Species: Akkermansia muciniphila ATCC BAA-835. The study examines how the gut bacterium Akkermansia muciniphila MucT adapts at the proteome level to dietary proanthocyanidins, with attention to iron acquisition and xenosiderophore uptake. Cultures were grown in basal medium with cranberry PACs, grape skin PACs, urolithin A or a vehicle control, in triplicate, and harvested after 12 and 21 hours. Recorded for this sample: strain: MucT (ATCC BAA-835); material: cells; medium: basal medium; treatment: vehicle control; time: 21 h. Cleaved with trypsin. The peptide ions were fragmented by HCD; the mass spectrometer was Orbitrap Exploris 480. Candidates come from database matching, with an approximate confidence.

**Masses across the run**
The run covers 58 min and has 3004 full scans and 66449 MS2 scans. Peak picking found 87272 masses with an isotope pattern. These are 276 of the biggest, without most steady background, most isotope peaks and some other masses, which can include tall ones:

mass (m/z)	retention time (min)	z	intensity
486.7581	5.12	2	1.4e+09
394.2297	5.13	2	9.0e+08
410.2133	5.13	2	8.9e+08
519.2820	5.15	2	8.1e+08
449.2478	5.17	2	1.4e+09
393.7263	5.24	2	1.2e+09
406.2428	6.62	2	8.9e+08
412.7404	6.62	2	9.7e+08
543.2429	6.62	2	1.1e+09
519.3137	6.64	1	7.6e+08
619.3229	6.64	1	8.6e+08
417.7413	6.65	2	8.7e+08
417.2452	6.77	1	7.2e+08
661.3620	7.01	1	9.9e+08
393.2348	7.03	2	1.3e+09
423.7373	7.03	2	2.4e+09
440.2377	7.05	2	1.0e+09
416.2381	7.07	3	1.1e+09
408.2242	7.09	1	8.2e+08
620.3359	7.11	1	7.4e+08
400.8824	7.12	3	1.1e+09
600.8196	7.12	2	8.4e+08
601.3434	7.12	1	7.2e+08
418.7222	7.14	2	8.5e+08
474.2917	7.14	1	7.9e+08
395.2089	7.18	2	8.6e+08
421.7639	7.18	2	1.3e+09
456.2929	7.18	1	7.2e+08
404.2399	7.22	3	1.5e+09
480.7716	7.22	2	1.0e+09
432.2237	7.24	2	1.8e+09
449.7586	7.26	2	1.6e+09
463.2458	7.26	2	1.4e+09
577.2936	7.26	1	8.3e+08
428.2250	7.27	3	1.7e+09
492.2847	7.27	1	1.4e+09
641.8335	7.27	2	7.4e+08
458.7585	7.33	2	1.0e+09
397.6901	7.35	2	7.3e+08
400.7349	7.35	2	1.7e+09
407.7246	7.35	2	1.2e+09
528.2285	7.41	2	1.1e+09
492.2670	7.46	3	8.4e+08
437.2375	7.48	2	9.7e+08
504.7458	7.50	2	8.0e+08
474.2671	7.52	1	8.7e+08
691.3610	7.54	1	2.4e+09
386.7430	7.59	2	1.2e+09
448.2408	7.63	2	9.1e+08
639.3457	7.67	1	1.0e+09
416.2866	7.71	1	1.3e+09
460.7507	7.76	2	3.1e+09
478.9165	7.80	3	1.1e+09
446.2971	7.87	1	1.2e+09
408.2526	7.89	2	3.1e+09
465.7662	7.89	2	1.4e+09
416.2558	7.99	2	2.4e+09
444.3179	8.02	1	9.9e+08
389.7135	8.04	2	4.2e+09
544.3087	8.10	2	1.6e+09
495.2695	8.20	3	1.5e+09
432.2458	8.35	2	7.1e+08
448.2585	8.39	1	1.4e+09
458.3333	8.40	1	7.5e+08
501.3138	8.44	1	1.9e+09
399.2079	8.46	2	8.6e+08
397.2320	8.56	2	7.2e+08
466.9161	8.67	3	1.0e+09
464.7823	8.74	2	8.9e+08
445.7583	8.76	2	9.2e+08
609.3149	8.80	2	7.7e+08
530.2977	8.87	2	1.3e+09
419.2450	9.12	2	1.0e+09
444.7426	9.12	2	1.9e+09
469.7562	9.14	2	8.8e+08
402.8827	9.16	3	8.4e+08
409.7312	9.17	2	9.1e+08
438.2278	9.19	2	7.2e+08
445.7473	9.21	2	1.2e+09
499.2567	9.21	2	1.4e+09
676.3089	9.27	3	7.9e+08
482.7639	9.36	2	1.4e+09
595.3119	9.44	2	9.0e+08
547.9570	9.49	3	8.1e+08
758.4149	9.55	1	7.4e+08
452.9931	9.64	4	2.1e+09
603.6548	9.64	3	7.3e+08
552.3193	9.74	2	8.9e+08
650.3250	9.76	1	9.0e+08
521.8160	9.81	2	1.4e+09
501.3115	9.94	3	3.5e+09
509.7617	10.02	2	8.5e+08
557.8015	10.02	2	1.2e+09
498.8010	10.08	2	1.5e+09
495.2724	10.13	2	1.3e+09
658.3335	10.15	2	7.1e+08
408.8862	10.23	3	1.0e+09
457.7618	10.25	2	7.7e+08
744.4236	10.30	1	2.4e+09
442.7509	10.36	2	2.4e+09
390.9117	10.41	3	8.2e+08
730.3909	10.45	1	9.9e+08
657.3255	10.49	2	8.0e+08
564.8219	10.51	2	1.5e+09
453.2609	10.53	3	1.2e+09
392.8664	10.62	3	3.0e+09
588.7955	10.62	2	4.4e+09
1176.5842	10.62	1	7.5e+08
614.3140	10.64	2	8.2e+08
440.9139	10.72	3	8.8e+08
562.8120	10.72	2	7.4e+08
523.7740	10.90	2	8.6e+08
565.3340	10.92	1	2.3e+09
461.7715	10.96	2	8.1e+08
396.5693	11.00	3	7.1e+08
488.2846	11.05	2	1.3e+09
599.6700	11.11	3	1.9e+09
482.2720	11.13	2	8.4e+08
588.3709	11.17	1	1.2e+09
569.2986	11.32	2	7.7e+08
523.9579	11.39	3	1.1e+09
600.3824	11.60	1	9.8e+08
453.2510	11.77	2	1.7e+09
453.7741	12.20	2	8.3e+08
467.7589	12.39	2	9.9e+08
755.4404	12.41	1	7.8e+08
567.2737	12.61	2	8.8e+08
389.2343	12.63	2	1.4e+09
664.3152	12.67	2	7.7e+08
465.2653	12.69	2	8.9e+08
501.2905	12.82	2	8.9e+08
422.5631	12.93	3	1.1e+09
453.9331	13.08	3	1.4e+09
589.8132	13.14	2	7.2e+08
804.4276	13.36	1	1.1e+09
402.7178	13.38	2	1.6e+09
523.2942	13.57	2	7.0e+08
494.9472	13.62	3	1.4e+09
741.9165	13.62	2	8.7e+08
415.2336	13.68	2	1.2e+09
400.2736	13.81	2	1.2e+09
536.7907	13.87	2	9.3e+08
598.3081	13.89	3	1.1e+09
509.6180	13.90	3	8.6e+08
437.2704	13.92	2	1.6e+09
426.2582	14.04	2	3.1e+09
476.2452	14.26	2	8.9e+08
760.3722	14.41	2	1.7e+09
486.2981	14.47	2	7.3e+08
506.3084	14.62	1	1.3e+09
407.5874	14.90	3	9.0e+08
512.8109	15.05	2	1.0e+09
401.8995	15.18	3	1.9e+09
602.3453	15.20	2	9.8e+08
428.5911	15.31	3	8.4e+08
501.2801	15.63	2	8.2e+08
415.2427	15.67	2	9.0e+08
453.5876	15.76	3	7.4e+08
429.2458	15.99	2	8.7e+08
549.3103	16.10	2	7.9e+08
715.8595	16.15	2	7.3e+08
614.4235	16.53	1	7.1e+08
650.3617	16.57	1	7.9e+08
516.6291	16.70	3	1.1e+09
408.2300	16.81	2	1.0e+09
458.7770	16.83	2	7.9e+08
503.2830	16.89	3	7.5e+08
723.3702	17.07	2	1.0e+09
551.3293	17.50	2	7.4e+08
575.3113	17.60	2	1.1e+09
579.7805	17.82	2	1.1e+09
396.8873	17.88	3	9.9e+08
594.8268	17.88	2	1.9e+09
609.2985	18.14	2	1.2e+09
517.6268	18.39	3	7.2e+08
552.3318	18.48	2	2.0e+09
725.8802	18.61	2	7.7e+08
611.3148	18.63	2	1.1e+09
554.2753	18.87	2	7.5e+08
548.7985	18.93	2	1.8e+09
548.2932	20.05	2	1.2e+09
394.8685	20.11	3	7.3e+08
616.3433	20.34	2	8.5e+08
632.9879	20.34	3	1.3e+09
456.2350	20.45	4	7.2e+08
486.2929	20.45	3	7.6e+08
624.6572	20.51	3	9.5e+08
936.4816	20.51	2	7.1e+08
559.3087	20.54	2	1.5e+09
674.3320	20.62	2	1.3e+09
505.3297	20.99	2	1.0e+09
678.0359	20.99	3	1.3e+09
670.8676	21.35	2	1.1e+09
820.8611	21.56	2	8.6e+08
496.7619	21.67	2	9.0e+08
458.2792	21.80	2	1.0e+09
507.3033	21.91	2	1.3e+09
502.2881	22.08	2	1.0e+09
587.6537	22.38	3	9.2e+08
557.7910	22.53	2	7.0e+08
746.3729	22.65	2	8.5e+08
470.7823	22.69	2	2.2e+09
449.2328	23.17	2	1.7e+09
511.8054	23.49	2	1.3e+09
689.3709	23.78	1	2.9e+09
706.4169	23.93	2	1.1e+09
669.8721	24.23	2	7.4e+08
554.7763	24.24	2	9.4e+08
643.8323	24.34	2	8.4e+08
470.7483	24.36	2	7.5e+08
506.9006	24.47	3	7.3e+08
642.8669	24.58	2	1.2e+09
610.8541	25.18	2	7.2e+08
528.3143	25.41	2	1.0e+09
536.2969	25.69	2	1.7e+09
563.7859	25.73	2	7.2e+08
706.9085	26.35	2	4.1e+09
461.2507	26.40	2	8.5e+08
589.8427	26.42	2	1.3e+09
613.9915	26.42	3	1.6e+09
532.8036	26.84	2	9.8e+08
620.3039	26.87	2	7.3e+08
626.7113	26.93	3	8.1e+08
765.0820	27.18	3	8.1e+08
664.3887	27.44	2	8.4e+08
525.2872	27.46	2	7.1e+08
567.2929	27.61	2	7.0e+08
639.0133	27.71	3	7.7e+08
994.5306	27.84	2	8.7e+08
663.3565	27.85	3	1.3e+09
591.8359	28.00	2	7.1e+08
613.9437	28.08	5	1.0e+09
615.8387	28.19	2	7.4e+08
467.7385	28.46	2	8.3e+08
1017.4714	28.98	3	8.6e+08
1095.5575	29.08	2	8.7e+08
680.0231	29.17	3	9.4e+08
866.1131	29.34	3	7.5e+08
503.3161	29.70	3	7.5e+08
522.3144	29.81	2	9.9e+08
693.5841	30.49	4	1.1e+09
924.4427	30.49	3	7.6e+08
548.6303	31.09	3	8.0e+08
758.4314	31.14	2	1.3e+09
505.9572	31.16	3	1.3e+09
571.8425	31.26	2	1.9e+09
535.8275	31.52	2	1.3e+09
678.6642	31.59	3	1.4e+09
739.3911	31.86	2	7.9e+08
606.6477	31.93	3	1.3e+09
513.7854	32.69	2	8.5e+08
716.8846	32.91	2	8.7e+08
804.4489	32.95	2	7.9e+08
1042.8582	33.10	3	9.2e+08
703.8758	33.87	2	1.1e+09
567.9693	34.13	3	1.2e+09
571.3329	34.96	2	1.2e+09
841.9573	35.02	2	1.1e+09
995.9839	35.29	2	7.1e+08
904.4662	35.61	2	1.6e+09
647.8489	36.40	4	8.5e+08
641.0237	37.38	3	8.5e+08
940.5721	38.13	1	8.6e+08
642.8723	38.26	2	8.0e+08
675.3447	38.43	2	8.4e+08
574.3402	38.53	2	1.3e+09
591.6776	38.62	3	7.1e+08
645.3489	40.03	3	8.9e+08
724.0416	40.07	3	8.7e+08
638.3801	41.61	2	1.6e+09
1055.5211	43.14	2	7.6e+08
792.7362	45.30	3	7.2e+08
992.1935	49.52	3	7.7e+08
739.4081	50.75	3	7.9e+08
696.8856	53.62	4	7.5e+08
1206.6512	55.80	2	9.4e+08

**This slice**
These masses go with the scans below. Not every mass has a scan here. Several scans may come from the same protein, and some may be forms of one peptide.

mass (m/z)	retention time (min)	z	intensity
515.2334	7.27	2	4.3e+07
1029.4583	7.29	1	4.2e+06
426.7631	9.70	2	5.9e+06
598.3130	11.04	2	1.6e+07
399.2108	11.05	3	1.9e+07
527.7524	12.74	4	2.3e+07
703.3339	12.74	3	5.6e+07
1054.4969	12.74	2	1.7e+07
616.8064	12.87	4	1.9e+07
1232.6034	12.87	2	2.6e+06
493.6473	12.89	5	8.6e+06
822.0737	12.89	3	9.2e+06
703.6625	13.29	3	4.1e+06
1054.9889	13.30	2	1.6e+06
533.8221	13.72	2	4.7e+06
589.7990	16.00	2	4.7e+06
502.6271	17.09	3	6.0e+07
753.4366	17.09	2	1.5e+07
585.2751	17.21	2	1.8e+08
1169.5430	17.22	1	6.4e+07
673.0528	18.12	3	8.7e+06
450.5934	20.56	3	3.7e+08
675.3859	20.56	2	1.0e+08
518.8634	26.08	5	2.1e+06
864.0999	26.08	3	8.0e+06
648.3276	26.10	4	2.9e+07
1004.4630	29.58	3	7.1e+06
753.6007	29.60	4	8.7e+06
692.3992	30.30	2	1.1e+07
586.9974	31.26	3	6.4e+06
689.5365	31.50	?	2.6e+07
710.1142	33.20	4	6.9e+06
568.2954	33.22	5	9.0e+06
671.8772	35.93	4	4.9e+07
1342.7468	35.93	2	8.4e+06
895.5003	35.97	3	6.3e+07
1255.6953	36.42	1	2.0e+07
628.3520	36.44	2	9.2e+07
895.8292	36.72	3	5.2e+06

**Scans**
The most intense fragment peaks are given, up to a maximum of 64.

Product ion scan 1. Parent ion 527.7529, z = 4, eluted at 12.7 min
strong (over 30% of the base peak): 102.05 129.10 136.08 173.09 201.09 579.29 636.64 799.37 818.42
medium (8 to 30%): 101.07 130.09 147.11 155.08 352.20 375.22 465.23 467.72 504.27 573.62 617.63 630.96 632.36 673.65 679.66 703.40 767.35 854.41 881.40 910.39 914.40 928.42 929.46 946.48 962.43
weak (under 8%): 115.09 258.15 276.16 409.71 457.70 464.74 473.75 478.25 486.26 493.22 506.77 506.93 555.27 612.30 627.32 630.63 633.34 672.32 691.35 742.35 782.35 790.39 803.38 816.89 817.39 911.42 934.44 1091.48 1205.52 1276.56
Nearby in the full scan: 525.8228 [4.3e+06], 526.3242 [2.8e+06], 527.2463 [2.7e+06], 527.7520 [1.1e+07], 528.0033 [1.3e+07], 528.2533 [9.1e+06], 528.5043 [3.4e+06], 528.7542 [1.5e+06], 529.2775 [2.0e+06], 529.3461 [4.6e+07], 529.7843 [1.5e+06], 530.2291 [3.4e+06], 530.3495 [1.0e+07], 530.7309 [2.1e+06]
Fragment ions:
- imm Q, 101.07
- imm E, 102.05
- y(1)-H2O, 129.10
- y(1)-NH3, 130.09
- imm Y, 136.08
- y(1), 147.11
- a(2), 173.09
- b(2), 201.09
- y(2)-H2O, 258.15
- y(2), 276.16
- y(6)++, 352.20
- y(3), 375.22
- y(7)++, 409.71
- y(8)-H2O++, 464.74
- y(8)-NH3++, 465.23
- y(8)++, 473.75
- y(4)-H2O, 486.26
- y(4), 504.27
- y(9)++, 555.27
- y(15)+++, 579.29
- y(11)++, 612.30
- y(16)+++, 617.63
- y(5), 632.36
- y(17)+++, 636.64
- y(18)+++, 679.66
- y(6), 703.40
- y(14)-NH3++, 803.38
- y(7), 818.42
- y(8)-NH3, 929.46
- y(8), 946.48
Candidates:
#1 AEGDLRENGGYQDAKEVEK | 0.99

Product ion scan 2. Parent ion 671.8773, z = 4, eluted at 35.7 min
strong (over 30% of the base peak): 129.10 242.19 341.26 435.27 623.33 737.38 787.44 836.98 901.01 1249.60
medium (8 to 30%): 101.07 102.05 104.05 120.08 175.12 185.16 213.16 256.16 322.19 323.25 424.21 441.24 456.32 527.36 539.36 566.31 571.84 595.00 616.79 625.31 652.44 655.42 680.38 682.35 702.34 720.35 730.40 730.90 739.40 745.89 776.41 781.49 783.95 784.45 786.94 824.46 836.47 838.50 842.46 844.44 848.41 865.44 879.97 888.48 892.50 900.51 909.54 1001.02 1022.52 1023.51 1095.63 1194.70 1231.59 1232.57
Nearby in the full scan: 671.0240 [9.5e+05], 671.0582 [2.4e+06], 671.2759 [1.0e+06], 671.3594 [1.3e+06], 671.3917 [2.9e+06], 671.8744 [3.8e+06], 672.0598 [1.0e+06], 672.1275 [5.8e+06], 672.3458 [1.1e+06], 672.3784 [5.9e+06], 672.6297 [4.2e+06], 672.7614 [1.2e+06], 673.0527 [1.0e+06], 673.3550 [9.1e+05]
Fragment ions:
- imm Q, 101.07
- imm E, 102.05
- imm M, 104.05
- imm F, 120.08
- y(1), 175.12
- b(2), 242.19
- y(2), 322.19
- b(3)-H2O, 323.25
- b(3), 341.26
- y(3), 435.27
- PTLE internal, 441.24
- TIKL internal, 456.32
- b(5), 539.36
- y(4), 566.31
- y(11)-NH3++, 616.79
- y(5), 623.33
- y(11)++, 625.31
- b(6), 652.44
- y(6)-NH3, 720.35
- y(6), 737.38
- y(13)++, 745.89
- b(7), 781.49
- b(8), 838.50
- y(15)-NH3++, 844.44
- y(7)-NH3, 848.41
- y(7), 865.44
- y(16)-NH3++, 879.97
- y(16)++, 888.48
- b(9), 909.54
- y(9), 1023.51
- b(12), 1194.70
- y(11)-H2O, 1231.59
- y(11)-NH3, 1232.57
- y(11), 1249.60
Candidates:
#1 LKVPTLEGAATIKLPEGTQNGMIFR | 0.99

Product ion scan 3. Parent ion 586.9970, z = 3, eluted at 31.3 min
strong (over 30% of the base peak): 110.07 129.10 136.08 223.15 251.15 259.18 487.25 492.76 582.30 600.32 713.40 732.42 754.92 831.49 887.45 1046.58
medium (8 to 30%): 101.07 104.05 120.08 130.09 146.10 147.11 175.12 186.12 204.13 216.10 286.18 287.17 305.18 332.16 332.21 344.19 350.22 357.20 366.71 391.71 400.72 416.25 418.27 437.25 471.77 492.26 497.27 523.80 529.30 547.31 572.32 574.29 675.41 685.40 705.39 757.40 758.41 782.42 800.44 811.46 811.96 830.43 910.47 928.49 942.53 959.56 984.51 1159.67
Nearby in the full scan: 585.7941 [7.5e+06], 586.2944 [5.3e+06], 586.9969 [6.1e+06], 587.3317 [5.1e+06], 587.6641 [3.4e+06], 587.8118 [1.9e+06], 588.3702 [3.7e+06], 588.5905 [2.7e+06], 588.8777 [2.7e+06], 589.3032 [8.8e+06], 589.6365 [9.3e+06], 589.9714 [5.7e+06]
Fragment ions:
- imm Q, 101.07
- imm H, 110.07
- y(1)-H2O, 129.10
- y(1)-NH3, 130.09
- imm Y, 136.08
- y(1), 147.11
- y(2)-H2O, 186.12
- y(2), 204.13
- SQ internal, 216.10
- a(2), 223.15
- b(2), 251.15
- y(3)-H2O, 287.17
- y(3), 305.18
- b(3)-H2O, 332.21
- b(3), 350.22
- b(6)++, 357.20
- y(7)++, 366.71
- b(7)-H2O++, 391.71
- b(7)++, 400.72
- y(8)++, 416.25
- y(4), 418.27
- b(4), 437.25
- y(9)-NH3++, 471.77
- y(10)++, 523.80
- y(5)-H2O, 529.30
- y(5), 547.31
- a(5), 572.32
- b(5)-H2O, 582.30
- b(5), 600.32
- y(6), 675.41
- y(13)++, 705.39
- b(6), 713.40
- y(7), 732.42
- y(14)++, 754.92
- b(7)-H2O, 782.42
- b(7), 800.44
- y(15)++, 811.46
- y(15)++ isotope, 811.96
- y(8), 831.49
- b(8)-H2O, 910.47
- b(8), 928.49
- y(9)-NH3, 942.53
- y(9), 959.56
- y(10), 1046.58
- y(11), 1159.67
Candidates:
#1 HIVSYLSQVGKELTGK | 0.99

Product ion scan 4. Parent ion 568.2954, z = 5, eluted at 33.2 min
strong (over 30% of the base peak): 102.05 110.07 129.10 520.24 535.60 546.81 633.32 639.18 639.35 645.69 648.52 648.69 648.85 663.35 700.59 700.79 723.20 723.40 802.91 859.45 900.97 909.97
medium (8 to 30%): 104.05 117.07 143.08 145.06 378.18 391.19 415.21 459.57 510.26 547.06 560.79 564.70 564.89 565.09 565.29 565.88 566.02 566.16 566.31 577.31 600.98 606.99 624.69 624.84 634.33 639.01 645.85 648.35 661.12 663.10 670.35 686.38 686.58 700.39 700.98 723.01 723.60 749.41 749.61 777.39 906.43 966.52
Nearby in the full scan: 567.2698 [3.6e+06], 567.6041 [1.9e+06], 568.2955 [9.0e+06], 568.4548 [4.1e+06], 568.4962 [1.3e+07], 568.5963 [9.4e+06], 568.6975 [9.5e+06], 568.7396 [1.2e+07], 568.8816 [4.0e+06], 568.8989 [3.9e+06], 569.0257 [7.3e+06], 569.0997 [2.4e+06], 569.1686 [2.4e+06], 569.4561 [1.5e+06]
Fragment ions:
- imm E, 102.05
- y(1)-H2O, 129.10
- y(4), 378.18
- b(8)++, 415.21
- b(12)+++, 459.57
- y(10)++, 510.26
- b(14)+++, 535.60
- y(11)++, 560.79
- p-H2O^5, 564.70
- p-NH3^5, 564.89
- p-NH3^5 isotope, 565.09
- p-NH3^5 2nd isotope, 565.29
- y(6), 577.31
- b(16)+++, 606.99
- y(7), 648.35
- y(18)+++, 670.35
- y(8), 777.39
- b(14)++, 802.91
- b(15)++, 859.45
- b(16)-H2O++, 900.97
- y(9), 906.43
- b(16)++, 909.97
- b(17)++, 966.52
Candidates:
#1 STKRPGSDLRYDLDITLEEAAKGCAK | 0.90

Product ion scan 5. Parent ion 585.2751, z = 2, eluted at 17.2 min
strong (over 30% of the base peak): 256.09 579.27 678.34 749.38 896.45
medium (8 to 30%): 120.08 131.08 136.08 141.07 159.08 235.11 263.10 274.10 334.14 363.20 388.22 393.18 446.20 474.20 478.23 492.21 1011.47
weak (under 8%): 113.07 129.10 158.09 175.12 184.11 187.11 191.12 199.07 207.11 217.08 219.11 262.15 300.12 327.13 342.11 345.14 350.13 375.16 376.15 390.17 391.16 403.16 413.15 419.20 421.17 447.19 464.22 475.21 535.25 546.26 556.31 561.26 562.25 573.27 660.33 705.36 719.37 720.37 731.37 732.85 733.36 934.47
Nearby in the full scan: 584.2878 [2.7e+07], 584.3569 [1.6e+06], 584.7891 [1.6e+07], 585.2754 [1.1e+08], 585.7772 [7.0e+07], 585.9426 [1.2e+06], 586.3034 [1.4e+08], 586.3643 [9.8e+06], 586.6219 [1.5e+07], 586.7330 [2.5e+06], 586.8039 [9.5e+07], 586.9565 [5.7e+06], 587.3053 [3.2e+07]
Fragment ions:
- imm F, 120.08
- a(2), 131.08
- b(2)-H2O, 141.07
- y(1)-NH3, 158.09
- b(2), 159.08
- y(1), 175.12
- FA-CO internal, 191.12
- TD-H2O internal, 199.07
- TD internal, 217.08
- FA internal, 219.11
- DF-CO internal, 235.11
- b(3)-H2O, 256.09
- y(2), 262.15
- DF internal, 263.10
- b(3), 274.10
- DFA internal, 334.14
- y(3), 363.20
- a(4), 393.18
- b(4)-H2O, 403.16
- b(4), 421.17
- a(5), 464.22
- b(5)-H2O, 474.20
- y(4), 478.23
- b(5), 492.21
- y(5)-NH3, 562.25
- b(6)-H2O, 573.27
- y(5), 579.27
- y(6)-H2O, 660.33
- y(6), 678.34
- y(7)-H2O, 731.37
- y(7), 749.38
- y(8), 896.45
- y(9), 1011.47
Candidates:
#1 GTDFAVTDTSR | 0.99

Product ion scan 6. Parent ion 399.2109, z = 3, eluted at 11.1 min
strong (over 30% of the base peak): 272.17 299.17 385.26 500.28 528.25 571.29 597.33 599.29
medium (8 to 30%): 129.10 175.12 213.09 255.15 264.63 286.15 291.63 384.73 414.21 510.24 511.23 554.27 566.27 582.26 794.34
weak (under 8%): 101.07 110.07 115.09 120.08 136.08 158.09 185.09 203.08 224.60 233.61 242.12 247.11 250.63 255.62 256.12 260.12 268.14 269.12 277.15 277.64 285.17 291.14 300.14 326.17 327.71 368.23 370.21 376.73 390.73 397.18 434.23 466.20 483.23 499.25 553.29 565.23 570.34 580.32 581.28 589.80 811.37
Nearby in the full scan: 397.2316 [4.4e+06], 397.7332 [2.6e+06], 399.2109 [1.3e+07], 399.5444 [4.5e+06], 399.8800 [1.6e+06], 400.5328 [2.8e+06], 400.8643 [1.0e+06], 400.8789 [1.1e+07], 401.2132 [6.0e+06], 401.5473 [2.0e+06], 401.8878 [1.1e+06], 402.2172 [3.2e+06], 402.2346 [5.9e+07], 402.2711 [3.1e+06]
Fragment ions:
- a(1), 101.07
- y(1)-NH3, 158.09
- y(1), 175.12
- PD-CO internal, 185.09
- PD internal, 213.09
- y(2)-NH3, 255.15
- b(4)-H2O++, 255.62
- b(4)-NH3++, 256.12
- b(4)++, 264.63
- b(2)-NH3, 268.14
- y(2), 272.17
- b(2), 285.17
- RE internal, 286.15
- b(5)-H2O++, 291.14
- b(5)-NH3++, 291.63
- y(5)++, 299.17
- PDI internal, 326.17
- y(3)-NH3, 368.23
- y(3), 385.26
- b(3)-NH3, 397.18
- b(3), 414.21
- y(4), 500.28
- b(4)-H2O, 510.24
- b(4)-NH3, 511.23
- b(4), 528.25
- a(5), 571.29
- b(5)-H2O, 581.28
- b(5)-NH3, 582.26
- y(5), 597.33
- b(5), 599.29
- b(7)-NH3, 794.34
- b(7), 811.37
Candidates:
#1 QRENAPDIPR | 0.99

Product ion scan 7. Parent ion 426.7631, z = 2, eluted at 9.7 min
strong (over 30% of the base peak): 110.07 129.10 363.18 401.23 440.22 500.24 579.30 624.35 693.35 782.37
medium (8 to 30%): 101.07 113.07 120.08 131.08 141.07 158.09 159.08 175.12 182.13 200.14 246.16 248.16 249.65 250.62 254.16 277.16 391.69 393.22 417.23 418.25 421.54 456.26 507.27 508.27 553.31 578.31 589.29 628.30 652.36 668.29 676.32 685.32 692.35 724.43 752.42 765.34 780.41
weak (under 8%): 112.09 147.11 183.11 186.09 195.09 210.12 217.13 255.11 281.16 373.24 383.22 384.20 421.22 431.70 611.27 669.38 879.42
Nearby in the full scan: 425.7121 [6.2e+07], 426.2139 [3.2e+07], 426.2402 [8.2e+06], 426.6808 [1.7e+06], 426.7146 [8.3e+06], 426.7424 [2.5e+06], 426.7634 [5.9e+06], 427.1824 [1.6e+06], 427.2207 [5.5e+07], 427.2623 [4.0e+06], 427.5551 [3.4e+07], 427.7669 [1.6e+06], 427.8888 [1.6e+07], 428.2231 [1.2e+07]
Fragment ions:
- y(1)-H2O, 129.10
- y(1), 147.11
- y(2), 248.16
- p-NH3++, 418.25
- y(6), 724.43
Candidates:
#1 KVYTITK | 0.90
Another precursor seems to contribute: RPFPPGQHGMR (3+, m/z 427.22): y(1) 175.12, b(2) 254.16, y(3) 363.18, b(3) 401.23, y(4) 500.24, y(5) 628.30, b(6) 652.36, y(6) 685.32, b(7) 780.41, y(7) 782.37, y(8) 879.42

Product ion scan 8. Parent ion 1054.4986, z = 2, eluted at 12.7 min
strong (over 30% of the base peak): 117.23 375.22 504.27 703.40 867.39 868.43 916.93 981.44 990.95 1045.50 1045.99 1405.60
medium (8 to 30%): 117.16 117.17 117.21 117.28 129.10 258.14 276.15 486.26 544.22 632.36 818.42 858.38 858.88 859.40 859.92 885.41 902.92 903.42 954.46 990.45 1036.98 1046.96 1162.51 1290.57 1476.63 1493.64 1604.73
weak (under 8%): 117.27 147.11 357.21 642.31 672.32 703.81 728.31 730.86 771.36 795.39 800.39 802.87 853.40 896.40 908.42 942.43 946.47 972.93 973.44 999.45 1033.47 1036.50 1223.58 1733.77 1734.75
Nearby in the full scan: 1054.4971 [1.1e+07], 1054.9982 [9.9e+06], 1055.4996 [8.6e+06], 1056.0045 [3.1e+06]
The same neutral mass as scan 1, at another charge and at about the same time. Shared peaks include scan 1's y(1), y(2), y(3), y(4), y(5), y(6), y(7) and y(8).
Fragment ions:
- y(1)-H2O, 129.10
- y(1), 147.11
- y(2)-H2O, 258.14
- y(2), 276.15
- y(3)-H2O, 357.21
- y(3), 375.22
- y(4)-H2O, 486.26
- y(4), 504.27
- y(5), 632.36
- b(6), 642.31
- y(6), 703.40
- b(7), 771.36
- b(15)++, 802.87
- y(7), 818.42
- b(16)-H2O++, 858.38
- b(16)-NH3++, 858.88
- y(15)-NH3++, 859.92
- b(16)++, 867.39
- y(15)++, 868.43
- b(8), 885.41
- b(17)-NH3++, 908.42
- b(17)++, 916.93
- b(9), 942.43
- y(8), 946.47
- y(17)++, 954.46
- b(18)-NH3++, 972.93
- b(18)++, 981.44
- b(10), 999.45
- p-H2O++, 1045.50
- p-NH3++, 1045.99
- b(11), 1162.51
- y(11), 1223.58
- b(12), 1290.57
- b(13), 1405.60
- b(14), 1476.63
- b(15), 1604.73
- b(16), 1733.77
Candidates:
#1 AEGDLRENGGYQDAKEVEK | 0.99

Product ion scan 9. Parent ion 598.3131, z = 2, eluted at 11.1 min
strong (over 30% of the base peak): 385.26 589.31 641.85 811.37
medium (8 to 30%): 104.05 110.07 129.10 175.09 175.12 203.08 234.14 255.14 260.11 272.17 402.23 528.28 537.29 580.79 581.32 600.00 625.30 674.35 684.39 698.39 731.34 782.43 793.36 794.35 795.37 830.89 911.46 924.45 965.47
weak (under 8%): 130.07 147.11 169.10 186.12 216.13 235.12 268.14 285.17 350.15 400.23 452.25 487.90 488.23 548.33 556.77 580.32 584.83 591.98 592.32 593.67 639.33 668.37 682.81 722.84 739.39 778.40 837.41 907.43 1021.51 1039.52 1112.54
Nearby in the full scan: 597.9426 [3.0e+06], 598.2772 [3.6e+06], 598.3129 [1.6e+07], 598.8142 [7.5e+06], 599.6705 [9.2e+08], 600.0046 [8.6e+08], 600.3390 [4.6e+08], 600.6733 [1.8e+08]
The same neutral mass as scan 6, at another charge and at about the same time. Shared peaks include that scan's b(2), b(7), y(1), y(2) and y(3).
Fragment ions:
- AP internal, 169.10
- y(1), 175.12
- y(2)-NH3, 255.14
- b(2)-NH3, 268.14
- y(2), 272.17
- b(2), 285.17
- y(3), 385.26
- p-H2O++, 589.31
- y(6), 668.37
- b(7)-H2O, 793.36
- b(7)-NH3, 794.35
- b(7), 811.37
- b(8)-NH3, 907.43
- y(8), 911.46
- b(8), 924.45
- b(9), 1021.51
Candidates:
#1 QRENAPDIPR | 0.99
Another precursor seems to contribute: MAGAPDHFQYHHQPR (3+, m/z 597.94): b(2) 203.08, b(3) 260.11, y(3) 400.23, y(4) 537.29, y(5) 674.35, y(6) 837.41, y(7) 965.47, y(8) 1112.54

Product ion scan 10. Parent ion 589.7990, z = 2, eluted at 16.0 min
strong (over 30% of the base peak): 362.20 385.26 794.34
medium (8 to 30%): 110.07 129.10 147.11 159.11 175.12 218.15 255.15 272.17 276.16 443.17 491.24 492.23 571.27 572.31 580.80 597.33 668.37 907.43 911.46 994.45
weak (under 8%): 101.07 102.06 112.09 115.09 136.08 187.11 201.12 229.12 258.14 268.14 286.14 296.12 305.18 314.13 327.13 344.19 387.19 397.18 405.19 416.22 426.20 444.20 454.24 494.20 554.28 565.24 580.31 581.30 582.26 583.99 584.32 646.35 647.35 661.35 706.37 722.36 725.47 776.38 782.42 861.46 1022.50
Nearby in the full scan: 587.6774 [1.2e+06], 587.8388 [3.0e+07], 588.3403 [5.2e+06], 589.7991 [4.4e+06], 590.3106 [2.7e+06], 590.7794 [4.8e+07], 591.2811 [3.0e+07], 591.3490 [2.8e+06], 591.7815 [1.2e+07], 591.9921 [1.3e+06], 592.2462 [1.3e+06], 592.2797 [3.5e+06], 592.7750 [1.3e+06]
Relative to scan 6, this peptide measures about 17.03 Da lighter. Recurring here: that scan's y(1), y(2), y(3) and y(5). Shifted by that mass: that scan's b(2) to 268.14, b(3) to 397.18, b(5) to 582.26, b(7) to 794.34.
Fragment ions:
- imm Q, 101.07
- imm E, 102.06
- imm R-NH3, 112.09
- y(1), 175.12
- DI-CO internal, 201.12
- DI internal, 229.12
- y(2)-NH3, 255.15
- b(2), 268.14
- y(2), 272.17
- y(3), 385.26
- b(3), 397.18
- b(4)-NH3, 494.20
- b(5)-NH3, 565.24
- y(5)-NH3, 580.31
- p-H2O++, 580.80
- b(5), 582.26
- y(5), 597.33
- y(6), 668.37
- y(7), 782.42
- b(7), 794.34
- b(8), 907.43
- y(8), 911.46
Candidates:
#1 [Gln->pyro-Glu]-QRENAPDIPR | 0.99

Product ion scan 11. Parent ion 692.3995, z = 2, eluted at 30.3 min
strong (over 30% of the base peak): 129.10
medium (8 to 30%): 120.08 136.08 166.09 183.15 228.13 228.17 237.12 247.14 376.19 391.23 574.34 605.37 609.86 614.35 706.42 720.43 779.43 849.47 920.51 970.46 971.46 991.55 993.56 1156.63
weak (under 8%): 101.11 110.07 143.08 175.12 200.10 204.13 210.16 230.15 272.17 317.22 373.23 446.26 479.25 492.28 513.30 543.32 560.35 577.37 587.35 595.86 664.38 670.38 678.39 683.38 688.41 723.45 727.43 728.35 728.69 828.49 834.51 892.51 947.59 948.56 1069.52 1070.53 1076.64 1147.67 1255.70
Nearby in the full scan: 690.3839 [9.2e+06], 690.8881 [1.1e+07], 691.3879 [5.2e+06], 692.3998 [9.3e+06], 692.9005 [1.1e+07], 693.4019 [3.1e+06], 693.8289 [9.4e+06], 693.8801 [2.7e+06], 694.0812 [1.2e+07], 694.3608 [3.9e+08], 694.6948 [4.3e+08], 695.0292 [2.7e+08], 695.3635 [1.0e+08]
Compared with scan 7, this peptide measures about 531.27 Da heavier. Shifted by that mass: scan 7's y(1) to 678.39 (y(6) here), y(2) to 779.43 (y(7) here), y(6) to 1255.70 (y(11) here).
Fragment ions:
- a(1), 101.11
- imm F, 120.08
- imm Y, 136.08
- AA internal, 143.08
- y(1), 166.09
- b(2)-H2O, 210.16
- b(2), 228.17
- TK internal, 230.15
- y(2), 237.12
- b(3)-H2O, 373.23
- b(3), 391.23
- YTIT internal, 479.25
- b(4), 492.28
- b(10)++, 574.34
- a(5), 577.37
- b(5)-H2O, 587.35
- b(5), 605.37
- b(11)++, 609.86
- y(6), 678.39
- p-H2O++, 683.38
- b(6)-H2O, 688.41
- b(6), 706.42
- y(7), 779.43
- b(7), 834.51
- y(8), 892.51
- b(8), 947.59
- y(9), 993.56
- b(9), 1076.64
- b(10), 1147.67
- y(10), 1156.63
- y(11), 1255.70
Candidates:
#1 KVYTITKIEAAF | 0.99

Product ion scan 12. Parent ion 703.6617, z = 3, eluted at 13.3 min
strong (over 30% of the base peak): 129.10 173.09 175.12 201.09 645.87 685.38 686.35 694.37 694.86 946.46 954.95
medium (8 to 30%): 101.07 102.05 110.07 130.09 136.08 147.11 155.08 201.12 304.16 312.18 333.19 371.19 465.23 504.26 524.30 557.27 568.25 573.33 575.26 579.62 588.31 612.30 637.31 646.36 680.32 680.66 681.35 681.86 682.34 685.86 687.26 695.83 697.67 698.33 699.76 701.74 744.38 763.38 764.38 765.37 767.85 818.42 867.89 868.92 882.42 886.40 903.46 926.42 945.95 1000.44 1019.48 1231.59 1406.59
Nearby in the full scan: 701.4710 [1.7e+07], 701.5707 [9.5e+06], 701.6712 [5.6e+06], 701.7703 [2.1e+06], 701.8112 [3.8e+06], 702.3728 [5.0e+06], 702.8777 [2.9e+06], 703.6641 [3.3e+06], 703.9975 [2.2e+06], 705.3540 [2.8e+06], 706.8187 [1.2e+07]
Relative to scan 8, the neutral mass is about 0.98 Da heavier. Recurring here: that scan's y(1), y(4) and y(7). Shifted by that mass, divided by the ion's charge: that scan's b(8) to 886.40, b(10) to 1000.44, b(13) to 1406.59, b(16)++ to 867.89, y(15)++ to 868.92.
Fragment ions:
- imm Q, 101.07
- imm E, 102.05
- y(1)-H2O, 129.10
- y(1)-NH3, 130.09
- imm Y, 136.08
- y(1), 147.11
- a(2), 173.09
- b(2), 201.09
- y(8)-NH3++, 465.23
- y(4), 504.26
- y(10)-NH3++, 575.26
- y(11)++, 612.30
- y(6)-H2O, 685.38
- y(7), 818.42
- b(16)++, 867.89
- y(15)++, 868.92
- b(8), 886.40
- y(16)++, 926.42
- y(17)-H2O++, 945.95
- y(17)++, 954.95
- b(10), 1000.44
- y(18)++, 1019.48
- b(13), 1406.59
Candidates:
#1 AEGDLREN[Deamidated]GGYQDAKEVEK | 0.95

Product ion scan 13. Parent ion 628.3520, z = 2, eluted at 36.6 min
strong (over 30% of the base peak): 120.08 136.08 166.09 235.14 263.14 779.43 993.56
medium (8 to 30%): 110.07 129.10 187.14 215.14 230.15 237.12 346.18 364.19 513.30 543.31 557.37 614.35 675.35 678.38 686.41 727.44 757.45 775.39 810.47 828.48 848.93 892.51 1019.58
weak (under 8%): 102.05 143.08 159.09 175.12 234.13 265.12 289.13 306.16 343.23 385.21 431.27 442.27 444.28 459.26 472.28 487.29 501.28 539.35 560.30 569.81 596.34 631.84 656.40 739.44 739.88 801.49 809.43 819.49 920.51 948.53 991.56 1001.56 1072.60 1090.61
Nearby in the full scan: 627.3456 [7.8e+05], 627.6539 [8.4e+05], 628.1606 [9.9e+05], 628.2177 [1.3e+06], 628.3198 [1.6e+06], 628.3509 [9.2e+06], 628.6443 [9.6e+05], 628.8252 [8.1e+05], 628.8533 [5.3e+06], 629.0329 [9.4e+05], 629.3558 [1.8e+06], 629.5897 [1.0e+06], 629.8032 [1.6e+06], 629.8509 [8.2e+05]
Relative to scan 11, the neutral mass is about 128.10 Da lighter. The peaks in common include that scan's y(1), y(2), y(6), y(7), y(8) and y(9). Shifted by that mass: scan 11's b(3) to 263.14 (b(2) here), b(4) to 364.19 (b(3) here), b(8) to 819.49 (b(7) here), b(9) to 948.53 (b(8) here), b(10) to 1019.58 (b(9) here).
Fragment ions:
- imm E, 102.05
- imm F, 120.08
- imm Y, 136.08
- AA internal, 143.08
- y(1), 166.09
- TI-CO internal, 187.14
- TI internal, 215.14
- TK internal, 230.15
- a(2), 235.14
- y(2), 237.12
- b(2), 263.14
- YT internal, 265.12
- ITK internal, 343.23
- b(3)-H2O, 346.18
- b(3), 364.19
- IEAA internal, 385.21
- KIEA internal, 442.27
- TITK internal, 444.28
- b(4)-H2O, 459.26
- TKIE internal, 472.28
- b(9)-H2O++, 501.28
- b(5)-H2O, 560.30
- y(10)-H2O++, 569.81
- y(6), 678.38
- y(7), 779.43
- b(7)-H2O, 801.49
- b(7), 819.49
- y(8), 892.51
- b(8), 948.53
- y(9), 993.56
- b(9)-H2O, 1001.56
- b(9), 1019.58
- b(10)-H2O, 1072.60
- b(10), 1090.61
Candidates:
#1 VYTITKIEAAF | 0.99

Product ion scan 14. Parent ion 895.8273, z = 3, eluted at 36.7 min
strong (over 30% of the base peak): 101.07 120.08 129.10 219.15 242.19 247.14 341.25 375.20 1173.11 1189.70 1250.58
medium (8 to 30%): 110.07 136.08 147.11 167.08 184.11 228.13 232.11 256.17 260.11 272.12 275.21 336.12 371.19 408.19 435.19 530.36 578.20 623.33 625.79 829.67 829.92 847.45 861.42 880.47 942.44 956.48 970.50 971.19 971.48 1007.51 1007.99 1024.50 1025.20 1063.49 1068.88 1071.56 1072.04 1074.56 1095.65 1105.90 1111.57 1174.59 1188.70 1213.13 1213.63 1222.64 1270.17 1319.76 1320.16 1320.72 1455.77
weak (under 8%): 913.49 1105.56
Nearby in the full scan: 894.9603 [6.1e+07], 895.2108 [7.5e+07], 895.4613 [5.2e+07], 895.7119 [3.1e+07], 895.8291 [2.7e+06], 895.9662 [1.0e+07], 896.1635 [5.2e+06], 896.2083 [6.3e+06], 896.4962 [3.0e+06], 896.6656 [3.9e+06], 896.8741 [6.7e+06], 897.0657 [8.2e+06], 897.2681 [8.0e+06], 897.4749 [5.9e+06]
Relative to scan 2, this peptide measures about 0.98 Da heavier. The peaks in common include that scan's b(2), b(3) and y(5). Moved by the same mass, divided by the ion's charge: that scan's y(11) to 1250.58, y(11)++ to 625.79.
Fragment ions:
- imm Q, 101.07
- imm F, 120.08
- b(2), 242.19
- b(3), 341.25
- LEGA internal, 371.19
- y(5), 623.33
- y(11)++, 625.79
- y(22)++, 1173.11
- y(23)++, 1222.64
- y(11), 1250.58
Candidates:
#1 LKVPTLEGAATIKLPEGTQN[Deamidated]GMIFR | 0.55

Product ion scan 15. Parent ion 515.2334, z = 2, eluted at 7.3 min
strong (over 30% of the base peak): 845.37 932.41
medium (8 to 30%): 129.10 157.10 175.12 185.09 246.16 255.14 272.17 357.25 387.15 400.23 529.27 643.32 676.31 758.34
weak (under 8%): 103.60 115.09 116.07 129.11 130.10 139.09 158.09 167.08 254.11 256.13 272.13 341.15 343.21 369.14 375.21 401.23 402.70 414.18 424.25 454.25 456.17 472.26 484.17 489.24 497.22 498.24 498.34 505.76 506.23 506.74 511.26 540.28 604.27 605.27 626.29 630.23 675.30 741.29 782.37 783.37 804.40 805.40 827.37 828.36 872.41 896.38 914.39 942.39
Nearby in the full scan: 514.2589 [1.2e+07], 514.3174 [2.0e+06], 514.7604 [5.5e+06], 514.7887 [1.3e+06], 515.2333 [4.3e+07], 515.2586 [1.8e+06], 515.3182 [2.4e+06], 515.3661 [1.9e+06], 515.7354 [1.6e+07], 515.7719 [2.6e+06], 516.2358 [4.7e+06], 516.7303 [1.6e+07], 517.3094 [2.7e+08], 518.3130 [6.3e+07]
Fragment ions:
- imm R, 129.11
- a(2), 157.10
- y(1)-NH3, 158.09
- b(2)-H2O, 167.08
- y(1), 175.12
- b(2), 185.09
- b(3)-H2O, 254.11
- y(2)-NH3, 255.14
- b(3), 272.13
- y(2), 272.17
- y(3), 343.21
- b(4)-H2O, 369.14
- b(4), 387.15
- y(4), 400.23
- y(8)-H2O++, 414.18
- b(5)-NH3, 484.17
- y(5)-H2O, 511.26
- y(5), 529.27
- y(6)-NH3, 626.29
- b(6), 630.23
- y(6), 643.32
- y(7), 758.34
- y(8)-H2O, 827.37
- y(8)-NH3, 828.36
- y(8), 845.37
- y(9)-H2O, 914.39
- y(9), 932.41
Candidates:
#1 PSSDNEGAPR | 0.99

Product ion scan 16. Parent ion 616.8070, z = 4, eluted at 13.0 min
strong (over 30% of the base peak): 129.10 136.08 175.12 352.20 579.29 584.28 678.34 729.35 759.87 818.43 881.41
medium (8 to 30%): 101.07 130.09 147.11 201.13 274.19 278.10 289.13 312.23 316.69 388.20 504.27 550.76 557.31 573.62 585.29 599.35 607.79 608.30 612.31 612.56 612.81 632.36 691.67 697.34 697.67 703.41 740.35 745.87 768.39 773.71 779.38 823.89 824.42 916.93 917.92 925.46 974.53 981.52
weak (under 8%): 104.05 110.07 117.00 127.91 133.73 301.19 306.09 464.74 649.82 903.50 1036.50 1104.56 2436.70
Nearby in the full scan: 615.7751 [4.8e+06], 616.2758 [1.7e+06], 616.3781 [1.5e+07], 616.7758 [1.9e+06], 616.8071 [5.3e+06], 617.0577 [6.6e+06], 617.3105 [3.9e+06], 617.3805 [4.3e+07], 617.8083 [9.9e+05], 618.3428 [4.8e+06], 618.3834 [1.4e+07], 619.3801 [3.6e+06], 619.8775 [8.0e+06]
Compared with scan 8, this peptide measures about 356.22 Da heavier. The peaks in common include that scan's y(1), y(4), y(5) and y(7).
Fragment ions:
- imm Q, 101.07
- y(1)-H2O, 129.10
- y(1)-NH3, 130.09
- imm Y, 136.08
- y(1), 147.11
- b(2), 201.13
- y(5)++, 316.69
- y(6)++, 352.20
- y(8)-H2O++, 464.74
- y(4), 504.27
- b(5), 557.31
- y(15)+++, 579.29
- y(11)++, 612.31
- p-NH3++++, 612.56
- b(11)-NH3++, 612.81
- y(5), 632.36
- b(12)++, 649.82
- b(13)++, 678.34
- b(19)+++, 697.34
- b(19)+++ isotope, 697.67
- b(7), 729.35
- b(14)++, 759.87
- y(7), 818.43
- b(15)++, 823.89
- b(8)-H2O, 824.42
- b(16)++, 881.41
- b(17)++, 916.93
- b(9)-NH3, 981.52
- b(19)-H2O++, 1036.50
Candidates:
#1 ISRAEGDLRENGGYQDAKEVEK | 0.99

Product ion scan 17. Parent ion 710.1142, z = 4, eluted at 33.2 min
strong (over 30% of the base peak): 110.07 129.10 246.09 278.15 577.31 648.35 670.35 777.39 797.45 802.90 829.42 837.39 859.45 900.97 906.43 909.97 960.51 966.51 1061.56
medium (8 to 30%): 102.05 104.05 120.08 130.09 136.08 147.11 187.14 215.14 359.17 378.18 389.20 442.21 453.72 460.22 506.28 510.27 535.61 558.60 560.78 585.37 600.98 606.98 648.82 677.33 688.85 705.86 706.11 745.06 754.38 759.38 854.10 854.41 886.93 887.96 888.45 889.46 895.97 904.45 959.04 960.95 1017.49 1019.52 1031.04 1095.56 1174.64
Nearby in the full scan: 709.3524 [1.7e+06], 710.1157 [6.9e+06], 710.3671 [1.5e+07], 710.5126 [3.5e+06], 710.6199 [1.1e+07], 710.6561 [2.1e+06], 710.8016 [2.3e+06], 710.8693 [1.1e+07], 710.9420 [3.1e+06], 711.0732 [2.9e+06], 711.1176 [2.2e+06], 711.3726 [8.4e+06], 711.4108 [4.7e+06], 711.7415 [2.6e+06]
Same neutral mass as scan 4, at another charge and at about the same time. Recurring here: scan 4's y(4), y(6), y(7), y(8), y(9), y(10)++, y(11)++ and y(18)+++.
Fragment ions:
- imm E, 102.05
- y(1)-H2O, 129.10
- y(1)-NH3, 130.09
- imm Y, 136.08
- y(1), 147.11
- IT-CO internal, 187.14
- IT internal, 215.14
- y(4), 378.18
- y(8)++, 389.20
- y(9)++, 453.72
- y(5), 506.28
- y(10)++, 510.27
- b(14)+++, 535.61
- y(11)++, 560.78
- y(6), 577.31
- b(16)+++, 606.98
- y(7), 648.35
- y(18)+++, 670.35
- b(12)++, 688.85
- p-NH3++++, 705.86
- p-NH3++++ isotope, 706.11
- b(20)+++, 754.38
- y(8)-H2O, 759.38
- y(8), 777.39
- b(14)++, 802.90
- b(8), 829.42
- b(15)++, 859.45
- b(16)-H2O++, 900.97
- y(9), 906.43
- b(16)++, 909.97
- b(17)++, 966.51
- y(10), 1019.52
- b(18)++, 1031.04
- b(19)++, 1095.56
Candidates:
#1 STKRPGSDLRYDLDITLEEAAKGCAK | 0.90

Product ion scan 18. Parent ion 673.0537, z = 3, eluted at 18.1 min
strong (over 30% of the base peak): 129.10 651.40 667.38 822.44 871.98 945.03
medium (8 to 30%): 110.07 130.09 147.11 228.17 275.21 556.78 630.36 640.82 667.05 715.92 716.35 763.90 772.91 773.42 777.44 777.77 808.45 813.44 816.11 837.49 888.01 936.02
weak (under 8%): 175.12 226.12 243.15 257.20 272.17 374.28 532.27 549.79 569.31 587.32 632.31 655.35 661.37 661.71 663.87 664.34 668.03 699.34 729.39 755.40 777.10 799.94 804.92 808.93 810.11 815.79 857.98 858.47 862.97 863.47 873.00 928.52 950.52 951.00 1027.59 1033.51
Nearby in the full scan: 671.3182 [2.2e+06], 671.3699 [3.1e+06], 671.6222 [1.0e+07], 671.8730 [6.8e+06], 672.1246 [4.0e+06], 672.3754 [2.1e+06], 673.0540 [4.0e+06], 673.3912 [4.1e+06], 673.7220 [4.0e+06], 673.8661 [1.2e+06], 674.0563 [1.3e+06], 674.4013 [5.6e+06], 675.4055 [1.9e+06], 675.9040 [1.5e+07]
Fragment ions: none made
Candidates: no confident match

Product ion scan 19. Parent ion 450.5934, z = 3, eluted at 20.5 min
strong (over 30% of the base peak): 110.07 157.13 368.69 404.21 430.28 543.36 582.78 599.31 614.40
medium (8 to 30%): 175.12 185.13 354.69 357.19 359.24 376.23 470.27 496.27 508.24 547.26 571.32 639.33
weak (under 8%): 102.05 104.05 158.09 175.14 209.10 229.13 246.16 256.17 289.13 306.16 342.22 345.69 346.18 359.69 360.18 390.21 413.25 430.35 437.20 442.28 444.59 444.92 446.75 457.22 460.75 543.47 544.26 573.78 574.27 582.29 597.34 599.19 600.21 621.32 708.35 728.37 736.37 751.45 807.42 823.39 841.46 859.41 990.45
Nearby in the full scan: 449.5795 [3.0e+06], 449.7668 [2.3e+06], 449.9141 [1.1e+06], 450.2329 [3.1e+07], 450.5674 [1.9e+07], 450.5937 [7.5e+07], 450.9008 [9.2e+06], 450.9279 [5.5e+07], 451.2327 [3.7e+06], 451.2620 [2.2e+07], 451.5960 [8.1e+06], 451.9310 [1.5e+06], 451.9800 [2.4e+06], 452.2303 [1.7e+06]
Fragment ions:
- imm E, 102.05
- imm H, 110.07
- y(1)-NH3, 158.09
- y(1), 175.12
- HA internal, 209.10
- y(2)-NH3, 229.13
- y(2), 246.16
- y(3)-NH3, 342.22
- b(3), 357.19
- y(3), 359.24
- b(6)-H2O++, 359.69
- b(6)++, 368.69
- y(7)++, 376.23
- b(7)++, 404.21
- y(4)-NH3, 413.25
- y(4), 430.28
- a(4), 442.28
- p-H2O+++, 444.59
- p-NH3+++, 444.92
- b(8)++, 460.75
- b(4), 470.27
- b(9)++, 496.27
- y(5), 543.36
- a(5), 571.32
- b(5)-NH3, 582.29
- y(11)++, 597.34
- b(5), 599.31
- y(6), 614.40
- b(6), 736.37
- y(7), 751.45
- b(7), 807.42
Candidates:
#1 RAELEHALALAR | 0.99
Another precursor seems to contribute: ALANRDSLAMMR (3+, m/z 450.23): b(2) 185.13, b(3) 256.17, y(2) 306.16, y(3) 437.20, y(4) 508.24, y(5) 621.32, y(6) 708.35, b(7) 728.37, b(8) 841.46

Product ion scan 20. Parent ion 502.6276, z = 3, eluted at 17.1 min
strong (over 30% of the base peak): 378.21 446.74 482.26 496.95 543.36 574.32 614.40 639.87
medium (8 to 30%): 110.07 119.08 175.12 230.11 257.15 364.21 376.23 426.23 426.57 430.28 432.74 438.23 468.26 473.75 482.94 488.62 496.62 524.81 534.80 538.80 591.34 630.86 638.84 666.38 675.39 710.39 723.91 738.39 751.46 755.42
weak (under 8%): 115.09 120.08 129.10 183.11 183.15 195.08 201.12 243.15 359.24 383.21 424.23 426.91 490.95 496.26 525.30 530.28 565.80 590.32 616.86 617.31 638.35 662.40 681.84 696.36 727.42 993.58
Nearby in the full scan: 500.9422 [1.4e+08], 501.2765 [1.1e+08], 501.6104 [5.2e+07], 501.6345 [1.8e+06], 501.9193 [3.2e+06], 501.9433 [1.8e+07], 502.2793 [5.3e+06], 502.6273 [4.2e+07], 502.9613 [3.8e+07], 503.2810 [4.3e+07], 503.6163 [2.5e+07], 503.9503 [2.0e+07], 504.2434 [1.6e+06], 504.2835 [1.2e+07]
Against scan 19, the neutral mass is about 156.10 Da heavier. The peaks in common include that scan's y(1), y(3), y(4), y(5), y(6), y(7) and y(7)++. Shifted by that mass, divided by the ion's charge: that scan's b(5) to 755.42 (b(6) here), b(6)++ to 446.74 (b(7)++ here), b(7)++ to 482.26 (b(8)++ here), b(8)++ to 538.80 (b(9)++ here), b(9)++ to 574.32 (b(10)++ here).
Fragment ions:
- imm H, 110.07
- y(1), 175.12
- b(4)++, 257.15
- y(3), 359.24
- y(7)++, 376.23
- b(6)++, 378.21
- y(4), 430.28
- b(7)-NH3++, 438.23
- b(7)++, 446.74
- b(8)-NH3++, 473.75
- b(8)++, 482.26
- b(4)-NH3, 496.26
- p-H2O+++, 496.62
- p-NH3+++, 496.95
- b(9)-NH3++, 530.28
- b(9)++, 538.80
- y(5), 543.36
- b(10)-NH3++, 565.80
- b(10)++, 574.32
- y(6), 614.40
- b(11)++, 630.86
- b(12)++, 666.38
- y(12)++, 675.39
- a(6), 727.42
- b(6)-NH3, 738.39
- y(7), 751.46
- b(6), 755.42
- y(9), 993.58
Candidates:
#1 RRAELEHALALAR | 0.99

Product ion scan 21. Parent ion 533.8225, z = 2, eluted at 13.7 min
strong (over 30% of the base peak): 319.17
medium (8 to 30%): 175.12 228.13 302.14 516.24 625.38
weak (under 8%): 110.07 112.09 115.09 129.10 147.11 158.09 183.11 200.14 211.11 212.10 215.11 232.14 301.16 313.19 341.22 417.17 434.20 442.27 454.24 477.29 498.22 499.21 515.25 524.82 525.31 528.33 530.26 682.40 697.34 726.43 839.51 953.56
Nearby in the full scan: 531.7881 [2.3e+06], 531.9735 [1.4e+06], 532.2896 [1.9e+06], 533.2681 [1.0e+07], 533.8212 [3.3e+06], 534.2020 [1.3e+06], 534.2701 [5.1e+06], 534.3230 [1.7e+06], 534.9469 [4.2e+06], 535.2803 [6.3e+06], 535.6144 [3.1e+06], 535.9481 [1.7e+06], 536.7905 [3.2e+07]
Fragment ions:
- imm R-NH3, 112.09
- y(1)-NH3, 158.09
- y(1), 175.12
- a(2), 200.14
- b(2)-NH3, 211.11
- b(2), 228.13
- y(5)++, 313.19
- b(3), 341.22
- b(4), 442.27
- p-H2O++, 524.82
- p-NH3++, 525.31
- y(4), 528.33
- y(5), 625.38
- y(6), 726.43
- y(7), 839.51
- y(8), 953.56
Candidates:
#1 LNLTPPQKR | 0.99

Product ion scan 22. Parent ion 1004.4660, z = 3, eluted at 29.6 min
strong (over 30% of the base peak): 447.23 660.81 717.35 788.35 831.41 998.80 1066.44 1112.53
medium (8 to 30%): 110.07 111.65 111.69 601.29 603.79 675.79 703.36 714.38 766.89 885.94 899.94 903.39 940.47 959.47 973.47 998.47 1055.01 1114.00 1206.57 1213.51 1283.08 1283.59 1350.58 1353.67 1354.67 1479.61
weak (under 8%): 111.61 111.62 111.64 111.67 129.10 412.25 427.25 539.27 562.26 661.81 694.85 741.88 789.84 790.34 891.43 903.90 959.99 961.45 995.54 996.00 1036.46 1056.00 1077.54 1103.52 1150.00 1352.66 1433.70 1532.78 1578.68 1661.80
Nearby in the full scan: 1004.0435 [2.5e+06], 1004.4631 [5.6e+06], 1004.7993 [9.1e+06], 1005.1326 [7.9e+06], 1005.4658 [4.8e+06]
Fragment ions:
- imm H, 110.07
- y(4), 447.23
- b(9)++, 539.27
- y(5), 562.26
- b(5), 601.29
- b(10)++, 603.79
- b(11)++, 660.81
- y(11)++, 675.79
- b(6), 714.38
- b(12)++, 717.35
- b(13)++, 766.89
- y(7), 788.35
- y(13)++, 789.84
- y(13)++ isotope, 790.34
- b(14)++, 831.41
- b(15)-NH3++, 891.43
- b(15)++, 899.94
- y(8), 903.39
- b(8), 940.47
- y(24)+++, 961.45
- b(16)++, 973.47
- p-H2O+++, 998.47
- p-NH3+++, 998.80
- y(17)++, 1036.46
- b(17)++, 1055.01
- y(9), 1066.44
- b(9), 1077.54
- b(18)-H2O++, 1103.52
- b(18)++, 1112.53
- b(10), 1206.57
- y(10), 1213.51
- b(21)++, 1283.08
- b(21)++ isotope, 1283.59
- y(11), 1350.58
- b(12), 1433.70
- y(12), 1479.61
- b(13), 1532.78
- y(13), 1578.68
- b(14), 1661.80
Candidates:
#1 ESLRDLPEHENIVEHFYDPEDQGSR | 0.99

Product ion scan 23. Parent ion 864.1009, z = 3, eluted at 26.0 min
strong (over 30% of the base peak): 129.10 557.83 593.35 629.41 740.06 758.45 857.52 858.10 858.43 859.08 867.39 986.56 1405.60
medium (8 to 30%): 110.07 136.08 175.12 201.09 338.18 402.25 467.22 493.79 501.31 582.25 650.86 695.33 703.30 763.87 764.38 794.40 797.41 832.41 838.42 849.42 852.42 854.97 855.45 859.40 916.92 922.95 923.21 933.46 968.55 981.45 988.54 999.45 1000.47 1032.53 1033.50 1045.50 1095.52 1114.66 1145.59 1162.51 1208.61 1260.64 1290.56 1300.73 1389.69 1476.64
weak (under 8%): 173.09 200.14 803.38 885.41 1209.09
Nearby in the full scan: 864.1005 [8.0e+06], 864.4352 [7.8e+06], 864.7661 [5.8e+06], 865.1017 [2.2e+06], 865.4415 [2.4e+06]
Relative to scan 8, this peptide measures about 482.30 Da heavier. The peaks in common include scan 8's b(10), b(11), b(12), b(13), b(14), b(16)++, b(17)++ and b(18)++. Shifted by that mass: that scan's y(1) to 629.41 (y(5) here), y(2) to 758.45 (y(6) here), y(3) to 857.52 (y(7) here), y(4) to 986.56 (y(8) here), y(5) to 1114.66 (y(9) here).
Fragment ions:
- imm Y, 136.08
- a(2), 173.09
- y(1), 175.12
- AK internal, 200.14
- b(2), 201.09
- y(3), 402.25
- y(8)++, 493.79
- y(4), 501.31
- y(9)++, 557.83
- y(10)++, 593.35
- y(5), 629.41
- y(11)++, 650.86
- b(13)++, 703.30
- y(6), 758.45
- y(7), 857.52
- p-H2O+++, 858.10
- p-NH3+++, 858.43
- b(16)++, 867.39
- b(8), 885.41
- b(17)++, 916.92
- y(8)-H2O, 968.55
- b(18)++, 981.45
- y(8), 986.56
- b(10), 999.45
- b(19)++, 1045.50
- y(9), 1114.66
- b(11), 1162.51
- b(22)++, 1208.61
- b(12), 1290.56
- y(11), 1300.73
- b(13), 1405.60
- b(14), 1476.64
Candidates:
#1 AEGDLRENGGYQDAKEVEKVLNR | 0.99

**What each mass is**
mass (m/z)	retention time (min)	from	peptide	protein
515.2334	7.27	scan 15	PSSDNEGAPR	Uncharacterized protein (B2UMY5)
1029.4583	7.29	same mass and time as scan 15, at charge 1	PSSDNEGAPR	Uncharacterized protein (B2UMY5)
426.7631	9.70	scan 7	KVYTITK	GreA/GreB family elongation factor (B2UNZ9)
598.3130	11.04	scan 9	QRENAPDIPR	Uncharacterized protein (B2UMY5)
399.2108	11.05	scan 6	QRENAPDIPR	Uncharacterized protein (B2UMY5)
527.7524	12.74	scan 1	AEGDLRENGGYQDAKEVEK	GreA/GreB family elongation factor (B2UNZ9)
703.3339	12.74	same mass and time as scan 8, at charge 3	AEGDLRENGGYQDAKEVEK	GreA/GreB family elongation factor (B2UNZ9)
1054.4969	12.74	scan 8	AEGDLRENGGYQDAKEVEK	GreA/GreB family elongation factor (B2UNZ9)
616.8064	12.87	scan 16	ISRAEGDLRENGGYQDAKEVEK	GreA/GreB family elongation factor (B2UNZ9)
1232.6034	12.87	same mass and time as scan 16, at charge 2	ISRAEGDLRENGGYQDAKEVEK	GreA/GreB family elongation factor (B2UNZ9)
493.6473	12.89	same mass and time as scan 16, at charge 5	ISRAEGDLRENGGYQDAKEVEK	GreA/GreB family elongation factor (B2UNZ9)
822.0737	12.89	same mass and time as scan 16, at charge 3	ISRAEGDLRENGGYQDAKEVEK	GreA/GreB family elongation factor (B2UNZ9)
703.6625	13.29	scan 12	AEGDLREN[Deamidated]GGYQDAKEVEK	GreA/GreB family elongation factor (B2UNZ9)
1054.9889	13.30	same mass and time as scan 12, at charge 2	AEGDLREN[Deamidated]GGYQDAKEVEK	GreA/GreB family elongation factor (B2UNZ9)
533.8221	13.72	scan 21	LNLTPPQKR	Uncharacterized protein (B2UMY5)
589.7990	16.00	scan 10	[Gln->pyro-Glu]-QRENAPDIPR	Uncharacterized protein (B2UMY5)
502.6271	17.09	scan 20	RRAELEHALALAR	GreA/GreB family elongation factor (B2UNZ9)
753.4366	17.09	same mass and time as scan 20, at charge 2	RRAELEHALALAR	GreA/GreB family elongation factor (B2UNZ9)
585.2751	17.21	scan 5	GTDFAVTDTSR	GreA/GreB family elongation factor (B2UNZ9)
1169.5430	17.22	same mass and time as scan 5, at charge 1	GTDFAVTDTSR	GreA/GreB family elongation factor (B2UNZ9)
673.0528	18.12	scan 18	unlabelled	-
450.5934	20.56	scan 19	RAELEHALALAR	GreA/GreB family elongation factor (B2UNZ9)
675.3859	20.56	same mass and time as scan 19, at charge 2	RAELEHALALAR	GreA/GreB family elongation factor (B2UNZ9)
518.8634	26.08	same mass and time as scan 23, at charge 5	AEGDLRENGGYQDAKEVEKVLNR	GreA/GreB family elongation factor (B2UNZ9)
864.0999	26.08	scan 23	AEGDLRENGGYQDAKEVEKVLNR	GreA/GreB family elongation factor (B2UNZ9)
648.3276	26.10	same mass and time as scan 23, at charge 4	AEGDLRENGGYQDAKEVEKVLNR	GreA/GreB family elongation factor (B2UNZ9)
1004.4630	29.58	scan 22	ESLRDLPEHENIVEHFYDPEDQGSR	Uncharacterized protein (B2UMY5)
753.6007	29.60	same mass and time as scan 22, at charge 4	ESLRDLPEHENIVEHFYDPEDQGSR	Uncharacterized protein (B2UMY5)
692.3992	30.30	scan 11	KVYTITKIEAAF	GreA/GreB family elongation factor (B2UNZ9)
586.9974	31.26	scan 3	HIVSYLSQVGKELTGK	GreA/GreB family elongation factor (B2UNZ9)
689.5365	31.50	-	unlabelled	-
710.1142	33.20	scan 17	STKRPGSDLRYDLDITLEEAAKGCAK	dnaJ
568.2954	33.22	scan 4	STKRPGSDLRYDLDITLEEAAKGCAK	dnaJ
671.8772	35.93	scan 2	LKVPTLEGAATIKLPEGTQNGMIFR	dnaJ
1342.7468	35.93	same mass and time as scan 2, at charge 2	LKVPTLEGAATIKLPEGTQNGMIFR	dnaJ
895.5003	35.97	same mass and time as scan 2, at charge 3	LKVPTLEGAATIKLPEGTQNGMIFR	dnaJ
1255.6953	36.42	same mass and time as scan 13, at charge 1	VYTITKIEAAF	GreA/GreB family elongation factor (B2UNZ9)
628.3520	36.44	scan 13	VYTITKIEAAF	GreA/GreB family elongation factor (B2UNZ9)
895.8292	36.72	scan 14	LKVPTLEGAATIKLPEGTQN[Deamidated]GMIFR (uncertain)	dnaJ, if the peptide is right

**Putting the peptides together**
- Scans 1, 3, 5, 7, 8, 11, 12, 13, 16, 19, 20 and 23: 10 peptides of GreA/GreB family elongation factor (Amuc_0531, B2UNZ9). These scans cover residues 490-539, 572-587 and 604-615 of its 615 residues.
- Scans 2, 4 and 17: 2 peptides of Chaperone protein DnaJ (dnaJ, B2UL09). These scans cover residues 122-147 and 294-318 of its 385 residues. Scan 14 may belong here too.
- Scans 6, 9, 10, 15, 21 and 22: 4 peptides of Uncharacterized protein (Amuc_0352, B2UMY5). These scans cover residues 3-12, 19-43, 92-101 and 266-274 of its 276 residues.